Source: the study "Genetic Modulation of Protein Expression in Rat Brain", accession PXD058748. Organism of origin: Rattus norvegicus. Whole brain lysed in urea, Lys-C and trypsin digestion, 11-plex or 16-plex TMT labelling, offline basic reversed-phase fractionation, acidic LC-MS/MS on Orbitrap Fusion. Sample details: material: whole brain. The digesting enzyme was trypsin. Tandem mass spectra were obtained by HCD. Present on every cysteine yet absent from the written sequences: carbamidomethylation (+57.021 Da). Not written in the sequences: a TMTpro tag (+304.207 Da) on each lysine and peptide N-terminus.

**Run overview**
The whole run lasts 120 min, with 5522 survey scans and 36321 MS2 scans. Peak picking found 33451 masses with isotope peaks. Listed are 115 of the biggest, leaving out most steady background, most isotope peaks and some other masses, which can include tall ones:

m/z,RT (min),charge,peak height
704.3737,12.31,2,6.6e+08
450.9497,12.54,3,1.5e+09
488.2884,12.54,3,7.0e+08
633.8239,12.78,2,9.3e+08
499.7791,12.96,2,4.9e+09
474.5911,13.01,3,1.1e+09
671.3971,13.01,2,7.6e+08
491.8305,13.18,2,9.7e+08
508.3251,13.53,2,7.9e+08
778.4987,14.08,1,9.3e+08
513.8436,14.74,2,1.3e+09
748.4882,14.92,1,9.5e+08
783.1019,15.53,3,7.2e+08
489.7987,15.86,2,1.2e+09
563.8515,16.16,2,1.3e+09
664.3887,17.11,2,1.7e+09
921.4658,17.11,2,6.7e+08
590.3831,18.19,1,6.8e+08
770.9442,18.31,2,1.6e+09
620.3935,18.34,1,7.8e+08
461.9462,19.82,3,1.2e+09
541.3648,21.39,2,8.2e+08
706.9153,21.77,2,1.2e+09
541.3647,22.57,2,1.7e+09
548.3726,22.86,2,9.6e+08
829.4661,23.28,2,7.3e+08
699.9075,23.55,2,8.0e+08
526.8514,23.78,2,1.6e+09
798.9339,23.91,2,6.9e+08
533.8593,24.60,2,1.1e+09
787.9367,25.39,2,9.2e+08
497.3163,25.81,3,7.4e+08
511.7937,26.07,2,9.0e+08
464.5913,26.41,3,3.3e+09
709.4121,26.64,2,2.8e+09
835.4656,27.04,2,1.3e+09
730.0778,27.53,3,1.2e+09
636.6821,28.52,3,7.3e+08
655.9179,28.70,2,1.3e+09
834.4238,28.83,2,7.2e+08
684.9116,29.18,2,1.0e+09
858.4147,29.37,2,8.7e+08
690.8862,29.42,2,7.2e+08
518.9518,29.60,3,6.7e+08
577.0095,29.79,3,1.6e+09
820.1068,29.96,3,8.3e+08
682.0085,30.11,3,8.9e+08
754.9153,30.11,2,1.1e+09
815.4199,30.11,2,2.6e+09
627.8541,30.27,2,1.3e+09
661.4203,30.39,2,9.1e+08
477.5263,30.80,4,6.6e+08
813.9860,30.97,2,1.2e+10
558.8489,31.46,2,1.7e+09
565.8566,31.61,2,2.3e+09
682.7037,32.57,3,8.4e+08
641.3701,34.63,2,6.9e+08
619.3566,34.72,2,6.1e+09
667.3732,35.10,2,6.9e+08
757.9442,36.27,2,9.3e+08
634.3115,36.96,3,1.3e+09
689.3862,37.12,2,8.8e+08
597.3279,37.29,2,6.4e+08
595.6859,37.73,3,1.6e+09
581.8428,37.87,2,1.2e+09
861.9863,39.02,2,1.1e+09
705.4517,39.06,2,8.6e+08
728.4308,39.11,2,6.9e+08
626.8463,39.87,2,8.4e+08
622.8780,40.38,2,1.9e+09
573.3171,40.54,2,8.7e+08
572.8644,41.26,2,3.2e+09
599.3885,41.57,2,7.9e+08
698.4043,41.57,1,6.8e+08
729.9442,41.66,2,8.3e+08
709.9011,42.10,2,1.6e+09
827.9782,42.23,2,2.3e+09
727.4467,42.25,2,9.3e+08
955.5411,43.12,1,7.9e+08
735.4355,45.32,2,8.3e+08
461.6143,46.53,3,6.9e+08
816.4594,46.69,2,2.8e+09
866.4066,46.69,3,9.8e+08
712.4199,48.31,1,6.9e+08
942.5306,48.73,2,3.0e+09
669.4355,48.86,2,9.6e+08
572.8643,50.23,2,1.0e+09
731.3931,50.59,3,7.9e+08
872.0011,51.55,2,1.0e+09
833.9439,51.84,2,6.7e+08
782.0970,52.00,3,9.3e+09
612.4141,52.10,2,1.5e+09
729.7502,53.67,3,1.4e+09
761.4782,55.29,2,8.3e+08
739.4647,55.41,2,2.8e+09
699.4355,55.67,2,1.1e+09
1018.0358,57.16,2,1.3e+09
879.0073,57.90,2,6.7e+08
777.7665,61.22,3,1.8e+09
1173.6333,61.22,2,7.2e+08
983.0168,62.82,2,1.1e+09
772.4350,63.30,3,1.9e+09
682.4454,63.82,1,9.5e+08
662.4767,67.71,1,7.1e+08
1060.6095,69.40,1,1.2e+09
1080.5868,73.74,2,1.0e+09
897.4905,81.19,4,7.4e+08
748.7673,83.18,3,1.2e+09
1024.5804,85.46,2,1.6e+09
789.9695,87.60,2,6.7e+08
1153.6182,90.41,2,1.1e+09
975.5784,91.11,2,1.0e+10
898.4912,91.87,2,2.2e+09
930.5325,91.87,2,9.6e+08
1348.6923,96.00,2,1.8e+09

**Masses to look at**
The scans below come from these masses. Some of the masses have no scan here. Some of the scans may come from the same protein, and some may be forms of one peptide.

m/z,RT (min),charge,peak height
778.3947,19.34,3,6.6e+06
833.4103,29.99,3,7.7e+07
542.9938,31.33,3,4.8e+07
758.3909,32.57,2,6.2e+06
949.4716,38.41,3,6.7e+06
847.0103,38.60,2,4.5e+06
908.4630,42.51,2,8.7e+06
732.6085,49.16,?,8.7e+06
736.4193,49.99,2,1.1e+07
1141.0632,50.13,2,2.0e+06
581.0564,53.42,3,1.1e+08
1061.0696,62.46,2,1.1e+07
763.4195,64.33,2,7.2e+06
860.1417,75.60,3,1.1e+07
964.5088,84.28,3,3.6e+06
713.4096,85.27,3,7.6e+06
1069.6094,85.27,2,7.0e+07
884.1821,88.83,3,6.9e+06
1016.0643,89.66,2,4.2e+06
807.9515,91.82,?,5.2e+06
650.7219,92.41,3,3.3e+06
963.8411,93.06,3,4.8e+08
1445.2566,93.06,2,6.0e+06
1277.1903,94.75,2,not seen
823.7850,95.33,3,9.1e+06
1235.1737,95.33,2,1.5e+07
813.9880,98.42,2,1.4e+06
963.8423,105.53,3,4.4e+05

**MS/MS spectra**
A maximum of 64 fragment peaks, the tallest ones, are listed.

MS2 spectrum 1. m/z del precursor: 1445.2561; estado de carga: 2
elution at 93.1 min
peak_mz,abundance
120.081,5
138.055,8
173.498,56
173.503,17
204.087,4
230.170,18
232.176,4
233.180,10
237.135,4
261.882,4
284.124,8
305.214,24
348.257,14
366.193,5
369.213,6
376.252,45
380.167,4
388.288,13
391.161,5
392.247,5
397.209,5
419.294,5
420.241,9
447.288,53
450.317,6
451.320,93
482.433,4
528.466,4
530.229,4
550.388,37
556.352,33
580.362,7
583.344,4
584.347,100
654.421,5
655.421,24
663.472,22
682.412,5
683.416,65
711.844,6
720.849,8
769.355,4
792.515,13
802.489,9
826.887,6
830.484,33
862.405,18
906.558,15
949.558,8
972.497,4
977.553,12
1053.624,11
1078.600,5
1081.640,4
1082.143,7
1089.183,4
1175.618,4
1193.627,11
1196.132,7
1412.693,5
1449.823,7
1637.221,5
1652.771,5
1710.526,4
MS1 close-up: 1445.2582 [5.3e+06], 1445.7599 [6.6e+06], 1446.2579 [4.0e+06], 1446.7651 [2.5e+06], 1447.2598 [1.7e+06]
Peptide call: AAHVFFTDSCPDALFNELVK
Posterior probability: 0.99
Could also be: none in contention
Source protein: Syntaxin-binding protein 1 (Stxbp1, P61765)
Ions assigned: immonium F 120.081, HV internal 237.135, PDA internal 284.124, intact tag 305.214, a1+ 348.257, b1+ 376.252, FNE internal 391.161, PDAL internal 397.209, a2+ 419.294, b2+ 447.288, y1+ 451.320, y2+ 550.388, a3+ 556.352, b3+ 584.347, a4+ 655.421, y3+ 663.472, b4+ 683.416, b10-H2O++ 711.844, b10++ 720.849, y4+ 792.515, a5+ 802.489, b12++ 826.887, b5+ 830.484, b13++ 862.405, y5+ 906.558, a6+ 949.558, b6+ 977.553, y6+ 1053.624, b7+ 1078.600, b8-H2O+ 1175.618, b8+ 1193.627, y10+ 1449.823, b12+ 1652.771

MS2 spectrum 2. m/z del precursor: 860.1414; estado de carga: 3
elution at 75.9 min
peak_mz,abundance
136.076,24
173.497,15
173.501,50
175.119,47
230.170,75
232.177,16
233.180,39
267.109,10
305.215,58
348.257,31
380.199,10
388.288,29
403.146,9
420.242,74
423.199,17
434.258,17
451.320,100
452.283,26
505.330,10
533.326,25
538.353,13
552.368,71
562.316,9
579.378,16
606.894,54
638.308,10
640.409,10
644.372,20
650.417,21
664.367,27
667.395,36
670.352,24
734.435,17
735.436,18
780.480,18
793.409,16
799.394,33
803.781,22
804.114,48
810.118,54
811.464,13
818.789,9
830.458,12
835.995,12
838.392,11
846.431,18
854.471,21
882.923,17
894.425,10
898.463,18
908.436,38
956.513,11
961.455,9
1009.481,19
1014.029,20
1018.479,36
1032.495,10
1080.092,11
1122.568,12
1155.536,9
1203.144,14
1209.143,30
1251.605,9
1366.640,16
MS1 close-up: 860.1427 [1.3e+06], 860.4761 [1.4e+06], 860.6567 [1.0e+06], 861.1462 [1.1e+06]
Peptide call: DIMEDTIEDKLDTK
Posterior probability: 0.99
Could also be: none in contention
Source protein: Syntaxin-binding protein 1 (Stxbp1, P61765)
Ions assigned: intact tag 305.215, b1+ 420.242, y1+ 451.320, a2+ 505.330, b2+ 533.326, y2+ 552.368, y5++ 606.894, b3+ 664.367, y3+ 667.395, y4+ 780.480, b4+ 793.409, y9++ 835.995, precursor-NH3+++ 854.471, b5+ 908.436, b11++ 956.513, b6+ 1009.481, b12++ 1014.029, y13++ 1080.092, b7+ 1122.568, b8+ 1251.605, b9+ 1366.640

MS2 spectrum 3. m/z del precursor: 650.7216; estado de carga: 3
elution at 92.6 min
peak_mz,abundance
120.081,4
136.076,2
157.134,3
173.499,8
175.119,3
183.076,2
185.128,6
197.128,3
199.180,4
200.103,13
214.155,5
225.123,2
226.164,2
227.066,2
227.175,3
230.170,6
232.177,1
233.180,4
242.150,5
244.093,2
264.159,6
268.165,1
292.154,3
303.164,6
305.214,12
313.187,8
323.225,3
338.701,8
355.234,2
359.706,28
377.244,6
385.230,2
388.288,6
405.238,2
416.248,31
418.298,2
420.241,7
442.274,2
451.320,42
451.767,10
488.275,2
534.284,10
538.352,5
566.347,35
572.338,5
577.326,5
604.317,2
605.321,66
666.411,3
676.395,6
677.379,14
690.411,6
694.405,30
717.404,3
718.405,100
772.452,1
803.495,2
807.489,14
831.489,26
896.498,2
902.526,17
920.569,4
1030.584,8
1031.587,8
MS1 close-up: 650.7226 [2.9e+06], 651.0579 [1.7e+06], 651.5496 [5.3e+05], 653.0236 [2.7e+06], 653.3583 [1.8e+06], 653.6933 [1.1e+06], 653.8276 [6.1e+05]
Peptide call: DNALLAQLIQDK
Posterior probability: 0.99
Could also be: none in contention
Source protein: Syntaxin-binding protein 1 (Stxbp1, P61765)
Ions assigned: AL-CO internal 157.134, AL internal 185.128, LL-CO internal 199.180, AQ internal 200.103, QL-CO internal 214.155, y1++ 226.164, LL internal 227.175, QL internal 242.150, QD internal 244.093, intact tag 305.214, LAQ internal 313.187, y3-H2O++ 338.701, QLI internal 355.234, b1+ 420.241, y1+ 451.320, b2+ 534.284, y2+ 566.347, a3+ 577.326, b3+ 605.321, y3-H2O+ 676.395, y3-NH3+ 677.379, a4+ 690.411, y3+ 694.405, b4+ 718.405, a5+ 803.495, y4+ 807.489, b5+ 831.489, b6+ 902.526, y5+ 920.569, b7+ 1030.584, b7+ M+1 1031.587

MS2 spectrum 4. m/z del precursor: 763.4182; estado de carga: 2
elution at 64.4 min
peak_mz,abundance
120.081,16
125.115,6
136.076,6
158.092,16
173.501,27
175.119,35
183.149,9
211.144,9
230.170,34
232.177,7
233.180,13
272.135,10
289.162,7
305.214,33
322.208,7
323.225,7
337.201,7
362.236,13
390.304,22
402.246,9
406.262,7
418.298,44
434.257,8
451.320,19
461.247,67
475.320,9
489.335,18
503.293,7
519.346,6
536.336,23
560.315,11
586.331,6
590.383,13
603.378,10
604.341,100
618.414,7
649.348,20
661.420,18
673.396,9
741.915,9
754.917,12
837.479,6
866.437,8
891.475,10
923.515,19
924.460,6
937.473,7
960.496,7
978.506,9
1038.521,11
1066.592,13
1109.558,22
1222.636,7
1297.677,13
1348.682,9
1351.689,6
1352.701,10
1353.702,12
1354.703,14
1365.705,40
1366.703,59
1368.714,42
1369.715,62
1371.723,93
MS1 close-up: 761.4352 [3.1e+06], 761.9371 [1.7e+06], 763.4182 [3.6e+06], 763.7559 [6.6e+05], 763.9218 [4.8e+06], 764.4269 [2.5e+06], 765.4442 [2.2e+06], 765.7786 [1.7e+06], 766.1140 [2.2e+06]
Peptide call: GLQSFLDQASR
Posterior probability: 0.99
Could also be: none in contention
Source protein: Glutamate receptor ionotropic, delta-1 (Grid1, Q62640)
Ions assigned: immonium F 120.081, y1-NH3+ 158.092, y1+ 175.119, intact tag 305.214, b1+ 362.236, y4+ 461.247, b2+ 475.320, b3+ 603.378, b5+ 837.479

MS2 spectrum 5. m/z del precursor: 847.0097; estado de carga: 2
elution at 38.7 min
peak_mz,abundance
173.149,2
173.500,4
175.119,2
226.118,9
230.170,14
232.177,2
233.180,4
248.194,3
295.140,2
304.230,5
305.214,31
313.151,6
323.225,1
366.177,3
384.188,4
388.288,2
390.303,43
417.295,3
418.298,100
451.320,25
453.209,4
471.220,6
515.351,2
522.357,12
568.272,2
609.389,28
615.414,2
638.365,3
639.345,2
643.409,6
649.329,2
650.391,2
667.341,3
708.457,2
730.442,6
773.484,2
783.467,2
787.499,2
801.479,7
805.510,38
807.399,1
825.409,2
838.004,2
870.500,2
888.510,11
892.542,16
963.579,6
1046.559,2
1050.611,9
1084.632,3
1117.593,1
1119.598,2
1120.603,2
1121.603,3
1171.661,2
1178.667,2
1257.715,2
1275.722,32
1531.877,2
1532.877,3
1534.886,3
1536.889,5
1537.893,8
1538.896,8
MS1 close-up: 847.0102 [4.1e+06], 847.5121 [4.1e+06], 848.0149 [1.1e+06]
Peptide call: LPQSASPVSAK
Posterior probability: 0.99
Could also be: none in contention
Source protein: Protein deacetylase HDAC6 (Hdac6, A0A8I6GM68)
Ions assigned: PQ internal 226.118, PQS-H2O internal 295.140, intact tag 305.214, PQS internal 313.151, PQSA internal 384.188, a1+ 390.303, b1+ 418.298, y1+ 451.320, PQSAS internal 471.220, b2+ 515.351, y2+ 522.357, PQSASP internal 568.272, y3+ 609.389, a3+ 615.414, y10++ 638.365, b3+ 643.409, y4+ 708.457, b4+ 730.442, a5+ 773.484, b5-H2O+ 783.467, y5-H2O+ 787.499, b5+ 801.479, y5+ 805.510, precursor-H2O++ 838.004, b6-H2O+ 870.500, b6+ 888.510, y6+ 892.542, y7+ 963.579, y8+ 1050.611, b8+ 1084.632, b9+ 1171.661, y9+ 1178.667, y10-H2O+ 1257.715, y10+ 1275.722

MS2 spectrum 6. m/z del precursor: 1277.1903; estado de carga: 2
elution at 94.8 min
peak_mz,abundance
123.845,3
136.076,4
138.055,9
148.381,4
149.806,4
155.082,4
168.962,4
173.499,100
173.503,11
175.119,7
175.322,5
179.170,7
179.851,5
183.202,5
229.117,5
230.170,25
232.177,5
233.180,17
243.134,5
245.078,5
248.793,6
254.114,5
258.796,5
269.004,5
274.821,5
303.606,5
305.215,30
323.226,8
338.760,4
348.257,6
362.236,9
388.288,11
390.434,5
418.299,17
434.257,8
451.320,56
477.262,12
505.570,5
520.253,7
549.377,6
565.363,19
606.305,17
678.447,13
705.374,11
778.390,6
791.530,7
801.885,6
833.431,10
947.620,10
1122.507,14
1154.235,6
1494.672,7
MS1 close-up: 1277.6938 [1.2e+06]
Peptide call: GDEVQCEIEELGVIINK
Posterior probability: 0.99
Could also be: none in contention
Source protein: Oxaloacetate tautomerase Fahd2a, mitochondrial (Fahd2a, B2RYW9)
Ions assigned: intact tag 305.215, b1+ 362.236, y1+ 451.320, b2+ 477.262, y2+ 565.363, b3+ 606.305, y3+ 678.447, b4+ 705.374, y4+ 791.530, b5+ 833.431, y6+ 947.620, b7+ 1122.507

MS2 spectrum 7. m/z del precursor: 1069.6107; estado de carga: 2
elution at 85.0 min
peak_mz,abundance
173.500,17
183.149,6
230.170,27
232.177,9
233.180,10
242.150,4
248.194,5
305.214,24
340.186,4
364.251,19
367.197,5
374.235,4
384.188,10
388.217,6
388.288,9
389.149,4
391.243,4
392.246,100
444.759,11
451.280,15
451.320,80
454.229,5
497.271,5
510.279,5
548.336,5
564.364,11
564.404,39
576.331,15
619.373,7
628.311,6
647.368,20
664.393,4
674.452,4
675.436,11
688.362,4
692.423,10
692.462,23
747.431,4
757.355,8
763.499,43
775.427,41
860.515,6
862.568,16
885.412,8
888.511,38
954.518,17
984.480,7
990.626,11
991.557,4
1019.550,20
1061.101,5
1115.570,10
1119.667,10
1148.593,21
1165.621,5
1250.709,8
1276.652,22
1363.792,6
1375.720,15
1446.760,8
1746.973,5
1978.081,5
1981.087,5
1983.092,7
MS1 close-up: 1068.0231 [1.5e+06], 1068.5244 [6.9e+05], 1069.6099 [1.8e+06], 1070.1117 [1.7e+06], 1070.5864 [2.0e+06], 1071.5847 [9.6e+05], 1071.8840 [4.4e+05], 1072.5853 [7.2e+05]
Peptide call: SPSAQLMEQVAQLK
Posterior probability: 0.99
Could also be: none in contention
Source protein: Dynactin subunit 1 (Dctn1, P28023)
Ions assigned: QL internal 242.150, intact tag 305.214, a1+ 364.251, PSAQ internal 384.188, MEQ internal 389.149, b1+ 392.246, y1+ 451.320, PSAQL internal 497.271, a3+ 548.336, y2+ 564.404, b3+ 576.331, a4+ 619.373, PSAQLM internal 628.311, b4+ 647.368, y3-H2O+ 674.452, y3-NH3+ 675.436, y3+ 692.462, a5+ 747.431, y4+ 763.499, b5+ 775.427, a6+ 860.515, y5+ 862.568, b6+ 888.511, y6+ 990.626, a7+ 991.557, b7+ 1019.550, precursor-NH3++ 1061.101, y7+ 1119.667, b8+ 1148.593, y8+ 1250.709, b9+ 1276.652, y9+ 1363.792, b10+ 1375.720, b11+ 1446.760, y13+ 1746.973

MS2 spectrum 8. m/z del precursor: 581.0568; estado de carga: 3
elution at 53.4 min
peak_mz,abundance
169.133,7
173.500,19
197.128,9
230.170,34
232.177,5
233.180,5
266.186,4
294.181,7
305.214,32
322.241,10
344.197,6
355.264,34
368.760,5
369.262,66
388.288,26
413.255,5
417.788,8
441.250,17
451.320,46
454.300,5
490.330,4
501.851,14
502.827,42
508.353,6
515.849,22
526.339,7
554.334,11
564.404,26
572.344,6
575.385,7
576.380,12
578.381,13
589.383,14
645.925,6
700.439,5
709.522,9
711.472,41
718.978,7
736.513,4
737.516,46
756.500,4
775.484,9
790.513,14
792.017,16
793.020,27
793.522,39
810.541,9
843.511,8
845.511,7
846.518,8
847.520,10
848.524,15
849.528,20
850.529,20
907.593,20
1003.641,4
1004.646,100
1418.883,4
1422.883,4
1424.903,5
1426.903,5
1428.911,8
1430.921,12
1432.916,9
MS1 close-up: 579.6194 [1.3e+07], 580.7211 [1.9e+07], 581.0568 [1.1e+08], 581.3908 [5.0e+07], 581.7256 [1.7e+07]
Peptide call: KPPVFLK
Posterior probability: 0.99
Could also be: none in contention
Source protein: Oxaloacetate tautomerase Fahd2a, mitochondrial (Fahd2a, B2RYW9)
Ions assigned: PV-CO internal 169.133, PV internal 197.128, PPV internal 294.181, intact tag 305.214, PVF internal 344.197, b1++ 369.262, b2++ 417.788, PPVF internal 441.250, y1+ 451.320, y5++ 454.300, y6++ 502.827, b4++ 515.849, PPVFL internal 554.334, y2+ 564.404, precursor-NH3+++ 575.385, b5++ 589.383, b6++ 645.925, a1+ 709.522, y3+ 711.472, b1+ 737.516, y4+ 810.541, y5+ 907.593, y6+ 1004.646

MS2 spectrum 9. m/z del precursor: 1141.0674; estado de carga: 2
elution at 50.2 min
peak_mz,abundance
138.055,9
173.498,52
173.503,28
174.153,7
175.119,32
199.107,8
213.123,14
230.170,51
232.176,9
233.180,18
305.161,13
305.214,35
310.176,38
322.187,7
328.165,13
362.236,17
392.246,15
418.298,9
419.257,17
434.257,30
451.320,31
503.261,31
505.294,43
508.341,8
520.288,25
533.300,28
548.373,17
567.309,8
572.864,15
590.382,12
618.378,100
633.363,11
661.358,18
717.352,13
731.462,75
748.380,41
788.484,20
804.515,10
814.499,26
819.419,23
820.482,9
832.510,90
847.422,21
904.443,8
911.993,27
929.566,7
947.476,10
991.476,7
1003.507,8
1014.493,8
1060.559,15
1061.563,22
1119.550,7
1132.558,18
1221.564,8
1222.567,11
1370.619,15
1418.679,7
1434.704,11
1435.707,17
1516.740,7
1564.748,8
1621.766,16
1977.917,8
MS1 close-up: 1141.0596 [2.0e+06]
Peptide call: GGNQGEGSTELQAPMPTFR
Posterior probability: 0.99
Could also be: none in contention
Source protein: Acyl-CoA 6-desaturase (Fads2, Q9Z122)
Ions assigned: y1+ 175.119, y2-NH3+ 305.161, intact tag 305.214, y2+ 322.187, b1+ 362.236, b2+ 419.257, y4-NH3+ 503.261, y4+ 520.288, b3+ 533.300, a4+ 633.363, b4+ 661.358, y6+ 748.380, y7+ 819.419, b6+ 847.422, b7+ 904.443, y8+ 947.476, b8+ 991.476, y9+ 1060.559, precursor-NH3++ 1132.558, b10+ 1221.564, b10+ M+1 1222.567, y13+ 1434.704, y13+ M+1 1435.707

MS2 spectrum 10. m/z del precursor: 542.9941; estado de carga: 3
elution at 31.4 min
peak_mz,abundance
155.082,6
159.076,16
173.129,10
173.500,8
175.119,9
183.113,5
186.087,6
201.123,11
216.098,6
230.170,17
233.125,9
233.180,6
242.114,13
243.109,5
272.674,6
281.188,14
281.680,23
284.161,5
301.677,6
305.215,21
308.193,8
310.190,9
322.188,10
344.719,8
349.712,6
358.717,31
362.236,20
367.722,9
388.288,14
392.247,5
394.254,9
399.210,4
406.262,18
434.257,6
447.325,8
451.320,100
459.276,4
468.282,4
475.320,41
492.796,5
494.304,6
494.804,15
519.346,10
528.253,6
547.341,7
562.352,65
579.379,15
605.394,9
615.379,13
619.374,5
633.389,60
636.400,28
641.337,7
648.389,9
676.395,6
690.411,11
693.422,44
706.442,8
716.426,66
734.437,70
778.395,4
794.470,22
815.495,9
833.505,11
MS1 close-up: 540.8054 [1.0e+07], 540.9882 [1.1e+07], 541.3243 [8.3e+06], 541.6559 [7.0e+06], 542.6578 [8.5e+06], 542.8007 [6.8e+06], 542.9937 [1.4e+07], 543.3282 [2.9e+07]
Peptide call: GLSATVTGGQK
Posterior probability: 0.99
Could also be: none in contention
Source protein: Myelin proteolipid protein (Plp1, P60203)
Ions assigned: SA internal 159.076, LS-CO internal 173.129, LS-H2O internal 183.113, GQ internal 186.087, LS internal 201.123, TGG internal 216.098, GGQ internal 243.109, y2-NH3++ 281.680, intact tag 305.215, y3-NH3++ 310.190, b1+ 362.236, a2+ 447.325, y1+ 451.320, b2+ 475.320, b3+ 562.352, y2+ 579.379, a4+ 605.394, b4-H2O+ 615.379, y3-NH3+ 619.374, b4+ 633.389, y3+ 636.400, y4-NH3+ 676.395, y4+ 693.422, a5+ 706.442, b5-H2O+ 716.426, b5+ 734.437, y5+ 794.470, b6-H2O+ 815.495, b6+ 833.505

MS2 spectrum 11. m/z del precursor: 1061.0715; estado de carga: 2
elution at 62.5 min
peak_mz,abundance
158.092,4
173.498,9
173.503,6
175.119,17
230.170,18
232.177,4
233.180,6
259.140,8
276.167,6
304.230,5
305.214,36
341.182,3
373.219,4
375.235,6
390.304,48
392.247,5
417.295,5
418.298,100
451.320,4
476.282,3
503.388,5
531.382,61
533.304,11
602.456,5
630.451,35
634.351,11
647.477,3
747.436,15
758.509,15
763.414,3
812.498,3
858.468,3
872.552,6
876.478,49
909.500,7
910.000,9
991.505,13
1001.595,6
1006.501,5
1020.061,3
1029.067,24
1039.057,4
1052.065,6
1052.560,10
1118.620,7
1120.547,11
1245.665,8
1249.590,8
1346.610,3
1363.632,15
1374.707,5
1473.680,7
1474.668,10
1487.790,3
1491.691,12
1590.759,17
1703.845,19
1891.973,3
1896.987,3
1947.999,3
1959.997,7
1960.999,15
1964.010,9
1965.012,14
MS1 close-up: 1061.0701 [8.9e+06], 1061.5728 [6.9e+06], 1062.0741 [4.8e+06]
Peptide call: ILVQNEEDEITGTVTR
Posterior probability: 0.99
Could also be: none in contention
Source protein: Dedicator of cytokinesis 10 (Dock10, A0ABK0KZN9)
Ions assigned: y1-NH3+ 158.092, y1+ 175.119, y2-NH3+ 259.140, y2+ 276.167, intact tag 305.214, y3+ 375.235, a1+ 390.304, b1+ 418.298, y4+ 476.282, a2+ 503.388, b2+ 531.382, y5+ 533.304, a3+ 602.456, b3+ 630.451, y6+ 634.351, y7+ 747.436, b4+ 758.509, y8-H2O+ 858.468, b5+ 872.552, y8+ 876.478, y9+ 991.505, b6+ 1001.595, precursor-H2O++ 1052.065, precursor-NH3++ 1052.560, y10+ 1120.547, b8+ 1245.665, y11+ 1249.590, y12-NH3+ 1346.610, y12+ 1363.632, b9+ 1374.707, y13-H2O+ 1473.680, y13-NH3+ 1474.668, b10+ 1487.790, y13+ 1491.691, y14+ 1590.759, y15+ 1703.845

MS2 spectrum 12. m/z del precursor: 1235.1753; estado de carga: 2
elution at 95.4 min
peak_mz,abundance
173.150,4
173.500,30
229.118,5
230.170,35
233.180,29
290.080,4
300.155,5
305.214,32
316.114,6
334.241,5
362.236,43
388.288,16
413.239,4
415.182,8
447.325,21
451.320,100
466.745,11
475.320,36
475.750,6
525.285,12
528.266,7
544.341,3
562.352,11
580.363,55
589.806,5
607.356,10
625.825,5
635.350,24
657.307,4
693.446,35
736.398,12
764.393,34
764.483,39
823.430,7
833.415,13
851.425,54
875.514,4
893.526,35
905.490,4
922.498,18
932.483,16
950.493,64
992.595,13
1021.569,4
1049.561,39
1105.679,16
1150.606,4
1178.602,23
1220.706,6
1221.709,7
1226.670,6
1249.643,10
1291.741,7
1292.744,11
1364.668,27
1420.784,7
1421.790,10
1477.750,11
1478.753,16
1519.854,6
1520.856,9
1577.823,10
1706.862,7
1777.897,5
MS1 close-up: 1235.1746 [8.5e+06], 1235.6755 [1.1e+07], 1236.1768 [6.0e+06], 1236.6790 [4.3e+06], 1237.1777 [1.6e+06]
Peptide call: GLCESVVEADLVEALEK
Posterior probability: 0.99
Could also be: none in contention
Source protein: Heterogeneous nuclear ribonucleoprotein L-like (Hnrnpll, A0ABK0M262)
Ions assigned: VE internal 229.118, CE internal 290.080, VEA internal 300.155, intact tag 305.214, EAD internal 316.114, a1+ 334.241, b1+ 362.236, LVEA internal 413.239, VEAD internal 415.182, a2+ 447.325, y1+ 451.320, b2+ 475.320, y2-H2O+ 562.352, y2+ 580.363, a3+ 607.356, b3+ 635.350, y3+ 693.446, a4+ 736.398, b4+ 764.393, y4+ 764.483, a5+ 823.430, b5-H2O+ 833.415, b5+ 851.425, y5-H2O+ 875.514, y5+ 893.526, a6+ 922.498, b6-H2O+ 932.483, b6+ 950.493, y6+ 992.595, a7+ 1021.569, b7+ 1049.561, y7+ 1105.679, a8+ 1150.606, b8+ 1178.602, y8+ 1220.706, y8+ M+1 1221.709, precursor-NH3++ 1226.670, b9+ 1249.643, y9+ 1291.741, y9+ M+1 1292.744, b10+ 1364.668, y10+ 1420.784, y10+ M+1 1421.790, b11+ 1477.750, b11+ M+1 1478.753, y11+ 1519.854, y11+ M+1 1520.856

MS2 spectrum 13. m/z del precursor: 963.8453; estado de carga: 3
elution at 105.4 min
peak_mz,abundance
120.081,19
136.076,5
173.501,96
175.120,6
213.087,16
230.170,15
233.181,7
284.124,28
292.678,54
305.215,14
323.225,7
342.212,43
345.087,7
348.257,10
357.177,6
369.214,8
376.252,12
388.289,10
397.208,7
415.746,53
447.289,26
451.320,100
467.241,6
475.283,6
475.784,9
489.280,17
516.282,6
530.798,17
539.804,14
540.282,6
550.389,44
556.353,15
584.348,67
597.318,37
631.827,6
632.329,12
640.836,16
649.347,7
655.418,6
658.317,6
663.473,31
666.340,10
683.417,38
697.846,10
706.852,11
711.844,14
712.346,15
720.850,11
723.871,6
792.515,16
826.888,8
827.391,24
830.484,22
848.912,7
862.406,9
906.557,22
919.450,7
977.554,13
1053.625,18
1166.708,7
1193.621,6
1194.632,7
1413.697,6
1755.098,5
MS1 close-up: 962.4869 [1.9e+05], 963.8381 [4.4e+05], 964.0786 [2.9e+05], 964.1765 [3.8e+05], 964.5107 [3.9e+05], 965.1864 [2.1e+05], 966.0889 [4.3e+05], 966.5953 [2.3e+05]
Same neutral mass as scan 1, at another charge, but 12 min later. Recurring here: that scan's b12++, b13++, y1+, y2+, y3+, y4+, y5+ and y6+.
Peptide call: AAHVFFTDSCPDALFNELVK
Posterior probability: 0.99
Could also be: none in contention
Source protein: Syntaxin-binding protein 1 (Stxbp1, P61765)
Ions assigned: immonium F 120.081, PD internal 213.087, PDA internal 284.124, b3++ 292.678, intact tag 305.215, b4++ 342.212, a1+ 348.257, NEL internal 357.177, b1+ 376.252, PDAL internal 397.208, b5++ 415.746, b2+ 447.289, y1+ 451.320, b6++ 489.280, b7-H2O++ 530.798, b7++ 539.804, y2+ 550.389, a3+ 556.353, b3+ 584.348, b8++ 597.318, b9-H2O++ 631.827, b9++ 640.836, a4+ 655.418, PDALFN internal 658.317, y3+ 663.473, b4+ 683.417, b10-H2O++ 711.844, b10-H2O++ M+1 712.346, b10++ 720.850, y4+ 792.515, b12++ 826.888, b5+ 830.484, b13++ 862.406, y5+ 906.557, b6+ 977.554, y6+ 1053.625, y7+ 1166.708, b8+ 1193.621, b8+ M+1 1194.632

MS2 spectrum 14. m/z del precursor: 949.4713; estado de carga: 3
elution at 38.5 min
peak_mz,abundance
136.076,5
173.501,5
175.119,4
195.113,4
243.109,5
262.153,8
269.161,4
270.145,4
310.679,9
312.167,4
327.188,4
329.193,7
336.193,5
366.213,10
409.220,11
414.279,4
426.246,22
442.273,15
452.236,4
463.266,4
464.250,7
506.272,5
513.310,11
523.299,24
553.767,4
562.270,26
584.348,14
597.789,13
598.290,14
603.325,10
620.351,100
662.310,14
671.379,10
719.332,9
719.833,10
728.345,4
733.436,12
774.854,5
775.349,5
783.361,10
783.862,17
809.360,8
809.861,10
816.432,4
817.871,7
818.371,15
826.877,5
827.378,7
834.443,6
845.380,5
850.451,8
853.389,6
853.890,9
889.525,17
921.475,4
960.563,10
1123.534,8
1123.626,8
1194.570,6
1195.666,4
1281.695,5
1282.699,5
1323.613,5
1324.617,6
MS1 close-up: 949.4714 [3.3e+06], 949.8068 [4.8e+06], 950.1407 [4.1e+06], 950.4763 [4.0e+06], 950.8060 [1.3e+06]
Peptide call: HAASYSSDAENQSAYAGVIPPPPGR
Posterior probability: 0.99
Could also be: none in contention
Source protein: RALBP1 associated Eps domain containing 1 (Reps1, A0ABK0LDV5)
Ions assigned: immonium Y 136.076, y1+ 175.119, PP internal 195.113, NQ internal 243.109, y5++ 262.153, y6++ 310.679, y3-NH3+ 312.167, b4-H2O++ 327.188, y3+ 329.193, b4++ 336.193, y4-NH3+ 409.220, a1+ 414.279, y4+ 426.246, b1+ 442.273, b6-H2O++ 452.236, y5-NH3+ 506.272, b2+ 513.310, y5+ 523.299, b8++ 562.270, b3+ 584.348, b9++ 597.789, b9++ M+1 598.290, y6-NH3+ 603.325, y6+ 620.351, b10++ 662.310, b4+ 671.379, b11++ 719.332, b11++ M+1 719.833, y7+ 733.436, b12-NH3++ 774.854, b12-NH3++ M+1 775.349, b12++ 783.361, b12++ M+1 783.862, b5-H2O+ 816.432, b13-H2O++ 817.871, b13-NH3++ 818.371, b13++ 826.877, b13++ M+1 827.378, b5+ 834.443, b14-H2O++ 853.389, b14-NH3++ 853.890, y9+ 889.525, b6+ 921.475, y10+ 960.563, b8+ 1123.534, y11+ 1123.626, b9+ 1194.570, y13+ 1281.695, y13+ M+1 1282.699, b10+ 1323.613, b10+ M+1 1324.617

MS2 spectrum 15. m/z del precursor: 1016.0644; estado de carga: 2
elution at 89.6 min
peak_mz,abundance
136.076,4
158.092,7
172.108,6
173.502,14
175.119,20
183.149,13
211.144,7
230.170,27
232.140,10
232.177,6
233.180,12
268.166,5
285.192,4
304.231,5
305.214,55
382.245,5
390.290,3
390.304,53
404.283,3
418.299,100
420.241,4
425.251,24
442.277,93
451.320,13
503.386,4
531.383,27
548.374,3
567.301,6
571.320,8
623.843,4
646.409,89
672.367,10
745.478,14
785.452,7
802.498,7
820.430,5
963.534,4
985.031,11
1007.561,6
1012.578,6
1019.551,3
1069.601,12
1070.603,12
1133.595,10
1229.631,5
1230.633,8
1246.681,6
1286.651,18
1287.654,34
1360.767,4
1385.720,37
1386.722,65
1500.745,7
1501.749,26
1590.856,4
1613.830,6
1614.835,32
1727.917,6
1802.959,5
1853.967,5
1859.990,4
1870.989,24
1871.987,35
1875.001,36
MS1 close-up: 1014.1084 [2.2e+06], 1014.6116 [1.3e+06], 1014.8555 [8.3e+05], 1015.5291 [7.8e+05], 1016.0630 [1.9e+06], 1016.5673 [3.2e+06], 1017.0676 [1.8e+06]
Peptide call: ILDVGCGGGLLTEPLGR
Posterior probability: 0.99
Could also be: none in contention
Source protein: Ubiquinone biosynthesis O-methyltransferase, mitochondrial (Coq3, Q63159)
Ions assigned: y1-NH3+ 158.092, y1+ 175.119, PL-CO internal 183.149, PL internal 211.144, y2+ 232.140, PLG internal 268.166, intact tag 305.214, a1+ 390.304, b1+ 418.299, y4-NH3+ 425.251, y4+ 442.277, a2+ 503.386, b2+ 531.383, y5+ 571.320, b3+ 646.409, y6+ 672.367, b4+ 745.478, y7+ 785.452, b5+ 802.498, y10+ 1012.578, b7+ 1019.551, y11+ 1069.601, y11+ M+1 1070.603, b9+ 1133.595, y12+ 1229.631, b10+ 1246.681, y13+ 1286.651, y14+ 1385.720, y15+ 1500.745, y16+ 1613.830

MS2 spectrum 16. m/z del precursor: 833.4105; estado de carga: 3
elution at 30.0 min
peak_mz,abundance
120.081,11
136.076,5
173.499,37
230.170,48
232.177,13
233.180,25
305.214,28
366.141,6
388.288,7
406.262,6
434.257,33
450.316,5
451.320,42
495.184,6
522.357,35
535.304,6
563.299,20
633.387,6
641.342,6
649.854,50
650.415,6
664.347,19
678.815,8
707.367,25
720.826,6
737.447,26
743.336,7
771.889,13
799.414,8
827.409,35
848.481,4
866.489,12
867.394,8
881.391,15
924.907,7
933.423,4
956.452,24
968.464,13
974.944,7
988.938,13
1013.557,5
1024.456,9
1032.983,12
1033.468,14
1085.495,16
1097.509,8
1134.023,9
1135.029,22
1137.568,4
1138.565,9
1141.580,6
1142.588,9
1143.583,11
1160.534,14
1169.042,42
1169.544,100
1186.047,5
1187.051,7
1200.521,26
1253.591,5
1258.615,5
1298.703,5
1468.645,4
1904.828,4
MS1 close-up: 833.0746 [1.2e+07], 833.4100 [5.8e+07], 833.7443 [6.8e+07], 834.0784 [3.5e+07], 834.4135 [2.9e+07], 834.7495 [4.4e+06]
Peptide call: EETYEEDREFESQAK
Posterior probability: 0.99
Could also be: none in contention
Source protein: Heterogeneous nuclear ribonucleoprotein L-like (Hnrnpll, A0ABK0M262)
Ions assigned: immonium F 120.081, immonium Y 136.076, intact tag 305.214, a1+ 406.262, b1+ 434.257, y1+ 451.320, y2+ 522.357, a2+ 535.304, b2+ 563.299, y3-NH3+ 633.387, y8-NH3++ 641.342, y8++ 649.854, y3+ 650.415, b3+ 664.347, b8++ 678.815, y9++ 707.367, y4+ 737.447, b9++ 743.336, y10++ 771.889, a4+ 799.414, b4+ 827.409, y5-H2O+ 848.481, y5+ 866.489, b11++ 881.391, b12++ 924.907, b5+ 956.452, y13++ 968.464, b13++ 988.938, y6+ 1013.557, b14++ 1024.456, y14++ 1032.983, b6+ 1085.495, b7+ 1200.521, y8+ 1298.703, b9-NH3+ 1468.645

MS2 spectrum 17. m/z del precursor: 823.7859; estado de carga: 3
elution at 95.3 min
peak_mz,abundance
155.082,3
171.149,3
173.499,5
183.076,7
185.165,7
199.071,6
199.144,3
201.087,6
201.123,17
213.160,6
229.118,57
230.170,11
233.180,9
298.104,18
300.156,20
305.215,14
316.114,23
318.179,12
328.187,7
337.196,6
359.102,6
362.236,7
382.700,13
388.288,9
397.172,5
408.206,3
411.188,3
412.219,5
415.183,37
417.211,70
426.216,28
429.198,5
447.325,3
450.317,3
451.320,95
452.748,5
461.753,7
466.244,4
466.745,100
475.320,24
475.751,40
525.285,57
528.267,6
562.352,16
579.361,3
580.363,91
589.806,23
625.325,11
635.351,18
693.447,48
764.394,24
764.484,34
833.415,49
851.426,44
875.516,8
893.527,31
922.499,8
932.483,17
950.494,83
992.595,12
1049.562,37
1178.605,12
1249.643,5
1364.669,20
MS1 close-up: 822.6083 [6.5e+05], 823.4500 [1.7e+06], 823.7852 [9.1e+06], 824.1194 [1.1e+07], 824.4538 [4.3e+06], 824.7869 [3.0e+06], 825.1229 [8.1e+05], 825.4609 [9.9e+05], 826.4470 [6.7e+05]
Same neutral mass as scan 12, in a different charge state and at about the same time. The peaks in common include scan 12's b9+, b10+, y1+, y2+, y3+, y4+, y5+ and y6+.
Peptide call: GLCESVVEADLVEALEK
Posterior probability: 0.99
Could also be: none in contention
Source protein: Heterogeneous nuclear ribonucleoprotein L-like (Hnrnpll, A0ABK0M262)
Ions assigned: VV-CO internal 171.149, EA-H2O internal 183.076, LV-CO internal 185.165, VV internal 199.144, EA internal 201.087, VE-CO internal 201.123, LV internal 213.160, VE internal 229.118, EAD-H2O internal 298.104, VEA internal 300.156, intact tag 305.215, EAD internal 316.114, VVE internal 328.187, b1+ 362.236, VEAD internal 415.183, EADL internal 429.198, a2+ 447.325, y1+ 451.320, b2+ 475.320, y2-H2O+ 562.352, y2+ 580.363, b3+ 635.351, y3+ 693.447, b4+ 764.394, y4+ 764.484, b5-H2O+ 833.415, b5+ 851.426, y5-H2O+ 875.516, y5+ 893.527, a6+ 922.499, b6-H2O+ 932.483, b6+ 950.494, y6+ 992.595, b7+ 1049.562, b8+ 1178.605, b9+ 1249.643, b10+ 1364.669

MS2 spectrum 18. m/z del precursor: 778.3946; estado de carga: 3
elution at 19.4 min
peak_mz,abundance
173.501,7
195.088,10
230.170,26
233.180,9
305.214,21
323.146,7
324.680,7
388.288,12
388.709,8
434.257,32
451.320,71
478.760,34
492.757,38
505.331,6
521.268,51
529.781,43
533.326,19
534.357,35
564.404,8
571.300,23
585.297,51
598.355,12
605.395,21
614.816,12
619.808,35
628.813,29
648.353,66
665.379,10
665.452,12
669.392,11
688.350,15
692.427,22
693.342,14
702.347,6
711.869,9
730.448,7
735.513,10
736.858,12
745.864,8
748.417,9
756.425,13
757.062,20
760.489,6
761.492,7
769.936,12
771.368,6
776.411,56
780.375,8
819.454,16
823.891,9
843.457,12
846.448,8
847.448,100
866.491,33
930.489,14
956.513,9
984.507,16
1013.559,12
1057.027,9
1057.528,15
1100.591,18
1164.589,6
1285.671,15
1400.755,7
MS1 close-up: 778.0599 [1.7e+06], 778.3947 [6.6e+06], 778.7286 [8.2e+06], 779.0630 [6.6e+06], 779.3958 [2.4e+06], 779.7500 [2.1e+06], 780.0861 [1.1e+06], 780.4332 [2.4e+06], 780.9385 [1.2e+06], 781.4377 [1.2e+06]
Peptide call: EVDQAHGQSFSSSAM[+15.9949]K
Posterior probability: 0.99
Could also be: none in contention
Source protein: Transmembrane protein 201 (Tmem201, D3ZBW3)
Ions assigned: HG internal 195.088, intact tag 305.214, HGQ internal 323.146, b1+ 434.257, y1+ 451.320, b6++ 492.757, a2+ 505.331, b7++ 521.268, b2+ 533.326, y2-CH4SO+ 534.357, b8++ 585.297, y2+ 598.355, y3-CH4SO+ 605.395, b9-H2O++ 619.808, b9++ 628.813, b3+ 648.353, y3+ 669.392, y4-CH4SO+ 692.427, b10-H2O++ 693.342, b10++ 702.347, b11-H2O++ 736.858, b11++ 745.864, a4+ 748.417, y4+ 756.425, precursor-CH4SO+++ 757.062, b4+ 776.411, b12-H2O++ 780.375, a5+ 819.454, b13-H2O++ 823.891, y5+ 843.457, b5+ 847.448, y6-CH4SO+ 866.491, y6+ 930.489, a6+ 956.513, b6+ 984.507, y7-CH4SO+ 1013.559, y8-CH4SO+ 1100.591, y8+ 1164.589, y10-CH4SO+ 1285.671

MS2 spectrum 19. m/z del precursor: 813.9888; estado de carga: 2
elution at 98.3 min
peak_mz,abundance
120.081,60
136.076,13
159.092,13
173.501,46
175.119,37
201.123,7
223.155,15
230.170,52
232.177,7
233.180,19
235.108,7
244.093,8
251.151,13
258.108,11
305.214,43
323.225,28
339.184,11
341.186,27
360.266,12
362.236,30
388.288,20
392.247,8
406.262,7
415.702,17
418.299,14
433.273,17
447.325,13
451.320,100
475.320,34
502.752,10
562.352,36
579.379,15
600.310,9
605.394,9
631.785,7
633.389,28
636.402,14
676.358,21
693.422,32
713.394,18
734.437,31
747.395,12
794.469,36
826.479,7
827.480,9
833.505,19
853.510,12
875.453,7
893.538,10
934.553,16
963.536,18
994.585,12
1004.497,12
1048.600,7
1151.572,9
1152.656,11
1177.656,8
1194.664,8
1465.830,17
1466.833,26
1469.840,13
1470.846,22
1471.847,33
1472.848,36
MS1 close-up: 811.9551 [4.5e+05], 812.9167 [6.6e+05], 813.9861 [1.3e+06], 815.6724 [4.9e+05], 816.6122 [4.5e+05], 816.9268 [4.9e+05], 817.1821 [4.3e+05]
The same neutral mass as scan 10, in a different charge state, but 67 min later. The peaks in common include that scan's b4+, b5+, b6+, y1+, y2+, y3+, y4+ and y5+.
Peptide call: GLSATVTGGQK
Posterior probability: 0.99
Could also be: none in contention
Source protein: Myelin proteolipid protein (Plp1, P60203)
Ions assigned: intact tag 305.214, b1+ 362.236, a2+ 447.325, y1+ 451.320, b2+ 475.320, b3+ 562.352, y2+ 579.379, a4+ 605.394, b4+ 633.389, y3+ 636.402, y4+ 693.422, b5+ 734.437, y5+ 794.469, b6+ 833.505, y6+ 893.538, b7+ 934.553, y7+ 994.585, b9+ 1048.600, y9+ 1152.656

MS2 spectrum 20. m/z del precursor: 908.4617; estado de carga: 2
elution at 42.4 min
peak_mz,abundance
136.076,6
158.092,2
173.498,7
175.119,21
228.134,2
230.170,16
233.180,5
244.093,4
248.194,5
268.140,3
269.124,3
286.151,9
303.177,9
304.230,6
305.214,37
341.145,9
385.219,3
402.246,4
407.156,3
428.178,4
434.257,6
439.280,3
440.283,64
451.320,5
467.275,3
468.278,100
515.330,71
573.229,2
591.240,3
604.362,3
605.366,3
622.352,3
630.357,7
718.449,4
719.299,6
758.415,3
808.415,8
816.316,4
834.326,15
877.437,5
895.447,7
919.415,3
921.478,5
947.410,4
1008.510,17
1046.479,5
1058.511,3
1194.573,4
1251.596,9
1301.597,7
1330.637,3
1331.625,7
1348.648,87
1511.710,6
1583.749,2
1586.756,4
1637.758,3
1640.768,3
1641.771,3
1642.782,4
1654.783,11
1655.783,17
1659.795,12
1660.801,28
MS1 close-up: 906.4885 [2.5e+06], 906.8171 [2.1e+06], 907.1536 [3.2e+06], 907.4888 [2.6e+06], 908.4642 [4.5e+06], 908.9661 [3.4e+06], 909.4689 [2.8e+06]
Peptide call: YPGGESYQDLVQR
Posterior probability: 0.99
Could also be: none in contention
Source protein: 6-phosphofructo-2-kinase/fructose-2,6-bisphosphatase 2 (Pfkfb2, Q9JJH5)
Ions assigned: immonium Y 136.076, y1-NH3+ 158.092, y1+ 175.119, VQ internal 228.134, QD internal 244.093, y2-NH3+ 286.151, y2+ 303.177, intact tag 305.214, PGGE internal 341.145, y3-NH3+ 385.219, y3+ 402.246, YQD internal 407.156, PGGES internal 428.178, a1+ 440.283, b1+ 468.278, y4+ 515.330, PGGESY internal 591.240, b3+ 622.352, y5+ 630.357, y6+ 758.415, b5+ 808.415, b6-H2O+ 877.437, b6+ 895.447, y7+ 921.478, y8+ 1008.510, b7+ 1058.511, y10+ 1194.573, y11+ 1251.596, b9+ 1301.597, y12-H2O+ 1330.637, y12-NH3+ 1331.625, y12+ 1348.648

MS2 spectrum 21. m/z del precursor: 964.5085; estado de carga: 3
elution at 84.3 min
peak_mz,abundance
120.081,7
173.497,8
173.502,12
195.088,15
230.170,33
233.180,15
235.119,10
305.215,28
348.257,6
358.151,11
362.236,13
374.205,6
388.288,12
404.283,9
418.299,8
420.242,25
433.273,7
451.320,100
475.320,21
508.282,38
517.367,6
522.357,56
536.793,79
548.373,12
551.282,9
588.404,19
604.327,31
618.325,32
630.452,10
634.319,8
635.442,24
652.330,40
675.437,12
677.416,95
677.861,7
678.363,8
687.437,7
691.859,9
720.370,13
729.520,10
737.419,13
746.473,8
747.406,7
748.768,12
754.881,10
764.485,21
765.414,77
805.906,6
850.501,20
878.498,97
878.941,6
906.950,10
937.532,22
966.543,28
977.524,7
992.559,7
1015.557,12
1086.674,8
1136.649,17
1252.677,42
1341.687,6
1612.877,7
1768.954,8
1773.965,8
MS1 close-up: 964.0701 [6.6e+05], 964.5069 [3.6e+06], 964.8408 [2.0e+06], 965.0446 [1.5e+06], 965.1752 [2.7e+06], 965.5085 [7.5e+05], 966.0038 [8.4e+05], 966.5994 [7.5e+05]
Peptide call: DMTLIHGYFGSTQGLSDELAK
Posterior probability: 0.99
Could also be: none in contention
Source protein: Exocyst complex component 3 (Exoc3, Q62825)
Ions assigned: immonium F 120.081, HG internal 195.088, intact tag 305.215, HGY internal 358.151, b1+ 420.242, y1+ 451.320, b6++ 508.282, y2+ 522.357, b7++ 536.793, b2+ 551.282, b8++ 618.325, b3-H2O+ 634.319, y3+ 635.442, b3+ 652.330, b9++ 691.859, b10++ 720.370, a4+ 737.419, y4-H2O+ 746.473, b4-H2O+ 747.406, b11-H2O++ 754.881, y4+ 764.485, b4+ 765.414, a5+ 850.501, b5+ 878.498, b14++ 906.950, y6+ 966.543, b6+ 1015.557, y8+ 1136.649

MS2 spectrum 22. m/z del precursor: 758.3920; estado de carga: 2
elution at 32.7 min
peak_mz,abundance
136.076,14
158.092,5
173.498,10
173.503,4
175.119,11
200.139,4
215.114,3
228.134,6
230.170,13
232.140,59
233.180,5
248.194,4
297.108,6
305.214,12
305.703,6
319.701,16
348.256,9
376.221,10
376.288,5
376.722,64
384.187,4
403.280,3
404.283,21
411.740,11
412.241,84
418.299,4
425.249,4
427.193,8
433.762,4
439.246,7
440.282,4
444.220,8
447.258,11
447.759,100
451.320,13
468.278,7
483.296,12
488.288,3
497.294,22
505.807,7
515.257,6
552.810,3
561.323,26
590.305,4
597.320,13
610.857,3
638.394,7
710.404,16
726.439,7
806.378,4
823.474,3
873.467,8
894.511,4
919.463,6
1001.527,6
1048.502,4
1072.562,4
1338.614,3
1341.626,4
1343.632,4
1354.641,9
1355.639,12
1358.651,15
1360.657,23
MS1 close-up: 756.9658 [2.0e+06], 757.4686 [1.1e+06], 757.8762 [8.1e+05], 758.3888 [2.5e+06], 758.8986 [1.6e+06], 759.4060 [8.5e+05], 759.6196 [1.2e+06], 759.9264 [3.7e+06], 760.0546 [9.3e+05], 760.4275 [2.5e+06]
Peptide call: YEIYQAPDGR
Posterior probability: 0.99
Could also be: none in contention
Source protein: Glutamate receptor ionotropic, delta-1 (Grid1, Q62640)
Ions assigned: immonium Y 136.076, y1-NH3+ 158.092, y1+ 175.119, y2-NH3+ 215.114, y2+ 232.140, intact tag 305.214, y4-NH3+ 427.193, a1+ 440.282, y4+ 444.220, b1+ 468.278, y5+ 515.257, b2+ 597.320, b3+ 710.404, y7+ 806.378, b4+ 873.467, y8+ 919.463, b5+ 1001.527, y9+ 1048.502, b6+ 1072.562

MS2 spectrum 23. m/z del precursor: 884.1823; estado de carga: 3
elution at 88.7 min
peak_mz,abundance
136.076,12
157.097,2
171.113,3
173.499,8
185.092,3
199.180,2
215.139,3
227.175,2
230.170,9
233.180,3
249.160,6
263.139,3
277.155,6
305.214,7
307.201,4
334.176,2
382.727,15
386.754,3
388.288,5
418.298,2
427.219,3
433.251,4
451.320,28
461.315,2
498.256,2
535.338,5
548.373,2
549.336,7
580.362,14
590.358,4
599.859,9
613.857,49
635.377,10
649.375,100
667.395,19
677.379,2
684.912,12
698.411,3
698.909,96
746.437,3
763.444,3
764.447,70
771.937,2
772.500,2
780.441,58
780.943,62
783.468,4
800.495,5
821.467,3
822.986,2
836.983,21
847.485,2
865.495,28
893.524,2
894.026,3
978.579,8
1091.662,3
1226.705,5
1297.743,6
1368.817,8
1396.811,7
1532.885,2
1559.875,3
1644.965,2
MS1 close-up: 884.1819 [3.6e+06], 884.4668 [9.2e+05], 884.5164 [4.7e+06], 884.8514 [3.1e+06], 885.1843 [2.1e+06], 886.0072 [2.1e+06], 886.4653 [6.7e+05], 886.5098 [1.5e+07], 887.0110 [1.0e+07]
Peptide call: REPLPSLEAVYLITPSEK
Posterior probability: 0.99
Could also be: none in contention
Source protein: Syntaxin-binding protein 1 (Stxbp1, P61765)
Ions assigned: immonium Y 136.076, PS-CO internal 157.097, AV internal 171.113, PS internal 185.092, LI-CO internal 199.180, IT internal 215.139, LI internal 227.175, YL-CO internal 249.160, VY internal 263.139, YL internal 277.155, intact tag 305.214, AVY internal 334.176, y4++ 382.727, PSLE internal 427.219, y5++ 433.251, y1+ 451.320, b1+ 461.315, PSLEA internal 498.256, b7++ 549.336, y2+ 580.362, b2+ 590.358, b8++ 613.857, b9++ 649.375, y3+ 667.395, b10++ 698.909, y4-H2O+ 746.437, y4+ 764.447, a4+ 772.500, b11++ 780.441, b11++ M+1 780.943, b4-NH3+ 783.468, b4+ 800.495, b12++ 836.983, y5-H2O+ 847.485, y5+ 865.495, b13++ 893.524, b13++ M+1 894.026, y6+ 978.579, y7+ 1091.662, b8+ 1226.705, b9+ 1297.743, a10+ 1368.817, b10+ 1396.811, b11+ 1559.875

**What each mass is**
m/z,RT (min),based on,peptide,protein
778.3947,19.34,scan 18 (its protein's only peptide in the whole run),EVDQAHGQSFSSSAM[+15.9949]K,Tmem201 (rests on one peptide)
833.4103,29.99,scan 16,EETYEEDREFESQAK,Hnrnpll
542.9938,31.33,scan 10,GLSATVTGGQK,Plp1
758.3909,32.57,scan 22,YEIYQAPDGR,Grid1
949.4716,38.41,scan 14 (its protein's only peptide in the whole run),HAASYSSDAENQSAYAGVIPPPPGR,Reps1 (rests on one peptide)
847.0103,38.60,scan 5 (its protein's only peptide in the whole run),LPQSASPVSAK,Hdac6 (rests on one peptide)
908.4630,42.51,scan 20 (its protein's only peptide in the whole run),YPGGESYQDLVQR,Pfkfb2 (rests on one peptide)
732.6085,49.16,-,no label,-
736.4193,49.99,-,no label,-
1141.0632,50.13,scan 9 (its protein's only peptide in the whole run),GGNQGEGSTELQAPMPTFR,Fads2 (rests on one peptide)
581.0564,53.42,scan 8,KPPVFLK,Fahd2a
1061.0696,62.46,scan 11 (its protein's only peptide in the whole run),ILVQNEEDEITGTVTR,Dock10 (rests on one peptide)
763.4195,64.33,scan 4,GLQSFLDQASR,Grid1
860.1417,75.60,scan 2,DIMEDTIEDKLDTK,Stxbp1
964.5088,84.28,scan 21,DMTLIHGYFGSTQGLSDELAK,Exoc3
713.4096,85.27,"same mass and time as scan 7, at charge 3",SPSAQLMEQVAQLK,Dctn1
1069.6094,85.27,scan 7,SPSAQLMEQVAQLK,Dctn1
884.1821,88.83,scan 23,REPLPSLEAVYLITPSEK,Stxbp1
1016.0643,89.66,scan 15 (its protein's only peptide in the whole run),ILDVGCGGGLLTEPLGR,Coq3 (rests on one peptide)
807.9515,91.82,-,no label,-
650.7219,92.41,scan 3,DNALLAQLIQDK,Stxbp1
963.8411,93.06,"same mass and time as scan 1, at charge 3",AAHVFFTDSCPDALFNELVK,Stxbp1
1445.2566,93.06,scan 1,AAHVFFTDSCPDALFNELVK,Stxbp1
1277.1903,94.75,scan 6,GDEVQCEIEELGVIINK,Fahd2a
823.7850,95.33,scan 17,GLCESVVEADLVEALEK,Hnrnpll
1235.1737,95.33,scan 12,GLCESVVEADLVEALEK,Hnrnpll
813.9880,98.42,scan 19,GLSATVTGGQK,Plp1
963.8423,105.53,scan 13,AAHVFFTDSCPDALFNELVK,Stxbp1

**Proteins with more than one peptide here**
- Scans 1, 2, 3, 13 and 23: 4 peptides of Syntaxin-binding protein 1 (Stxbp1, P61765). These scans cover residues 65-82, 101-120, 197-208 and 484-497 of its 594 residues.
- Scans 4 and 22: 2 peptides of Glutamate receptor ionotropic, delta-1 (Grid1, Q62640). These scans cover residues 177-187 and 482-491 of its 1009 residues.
- Scans 6 and 8: 2 peptides of Oxaloacetate tautomerase Fahd2a, mitochondrial (Fahd2a, B2RYW9). These scans cover residues 287-293 and 295-311 of its 313 residues.
- Scans 12, 16 and 17: 2 peptides of Heterogeneous nuclear ribonucleoprotein L-like (Hnrnpll, A0ABK0M262). These scans cover residues 10-24 and 131-147 of its 591 residues.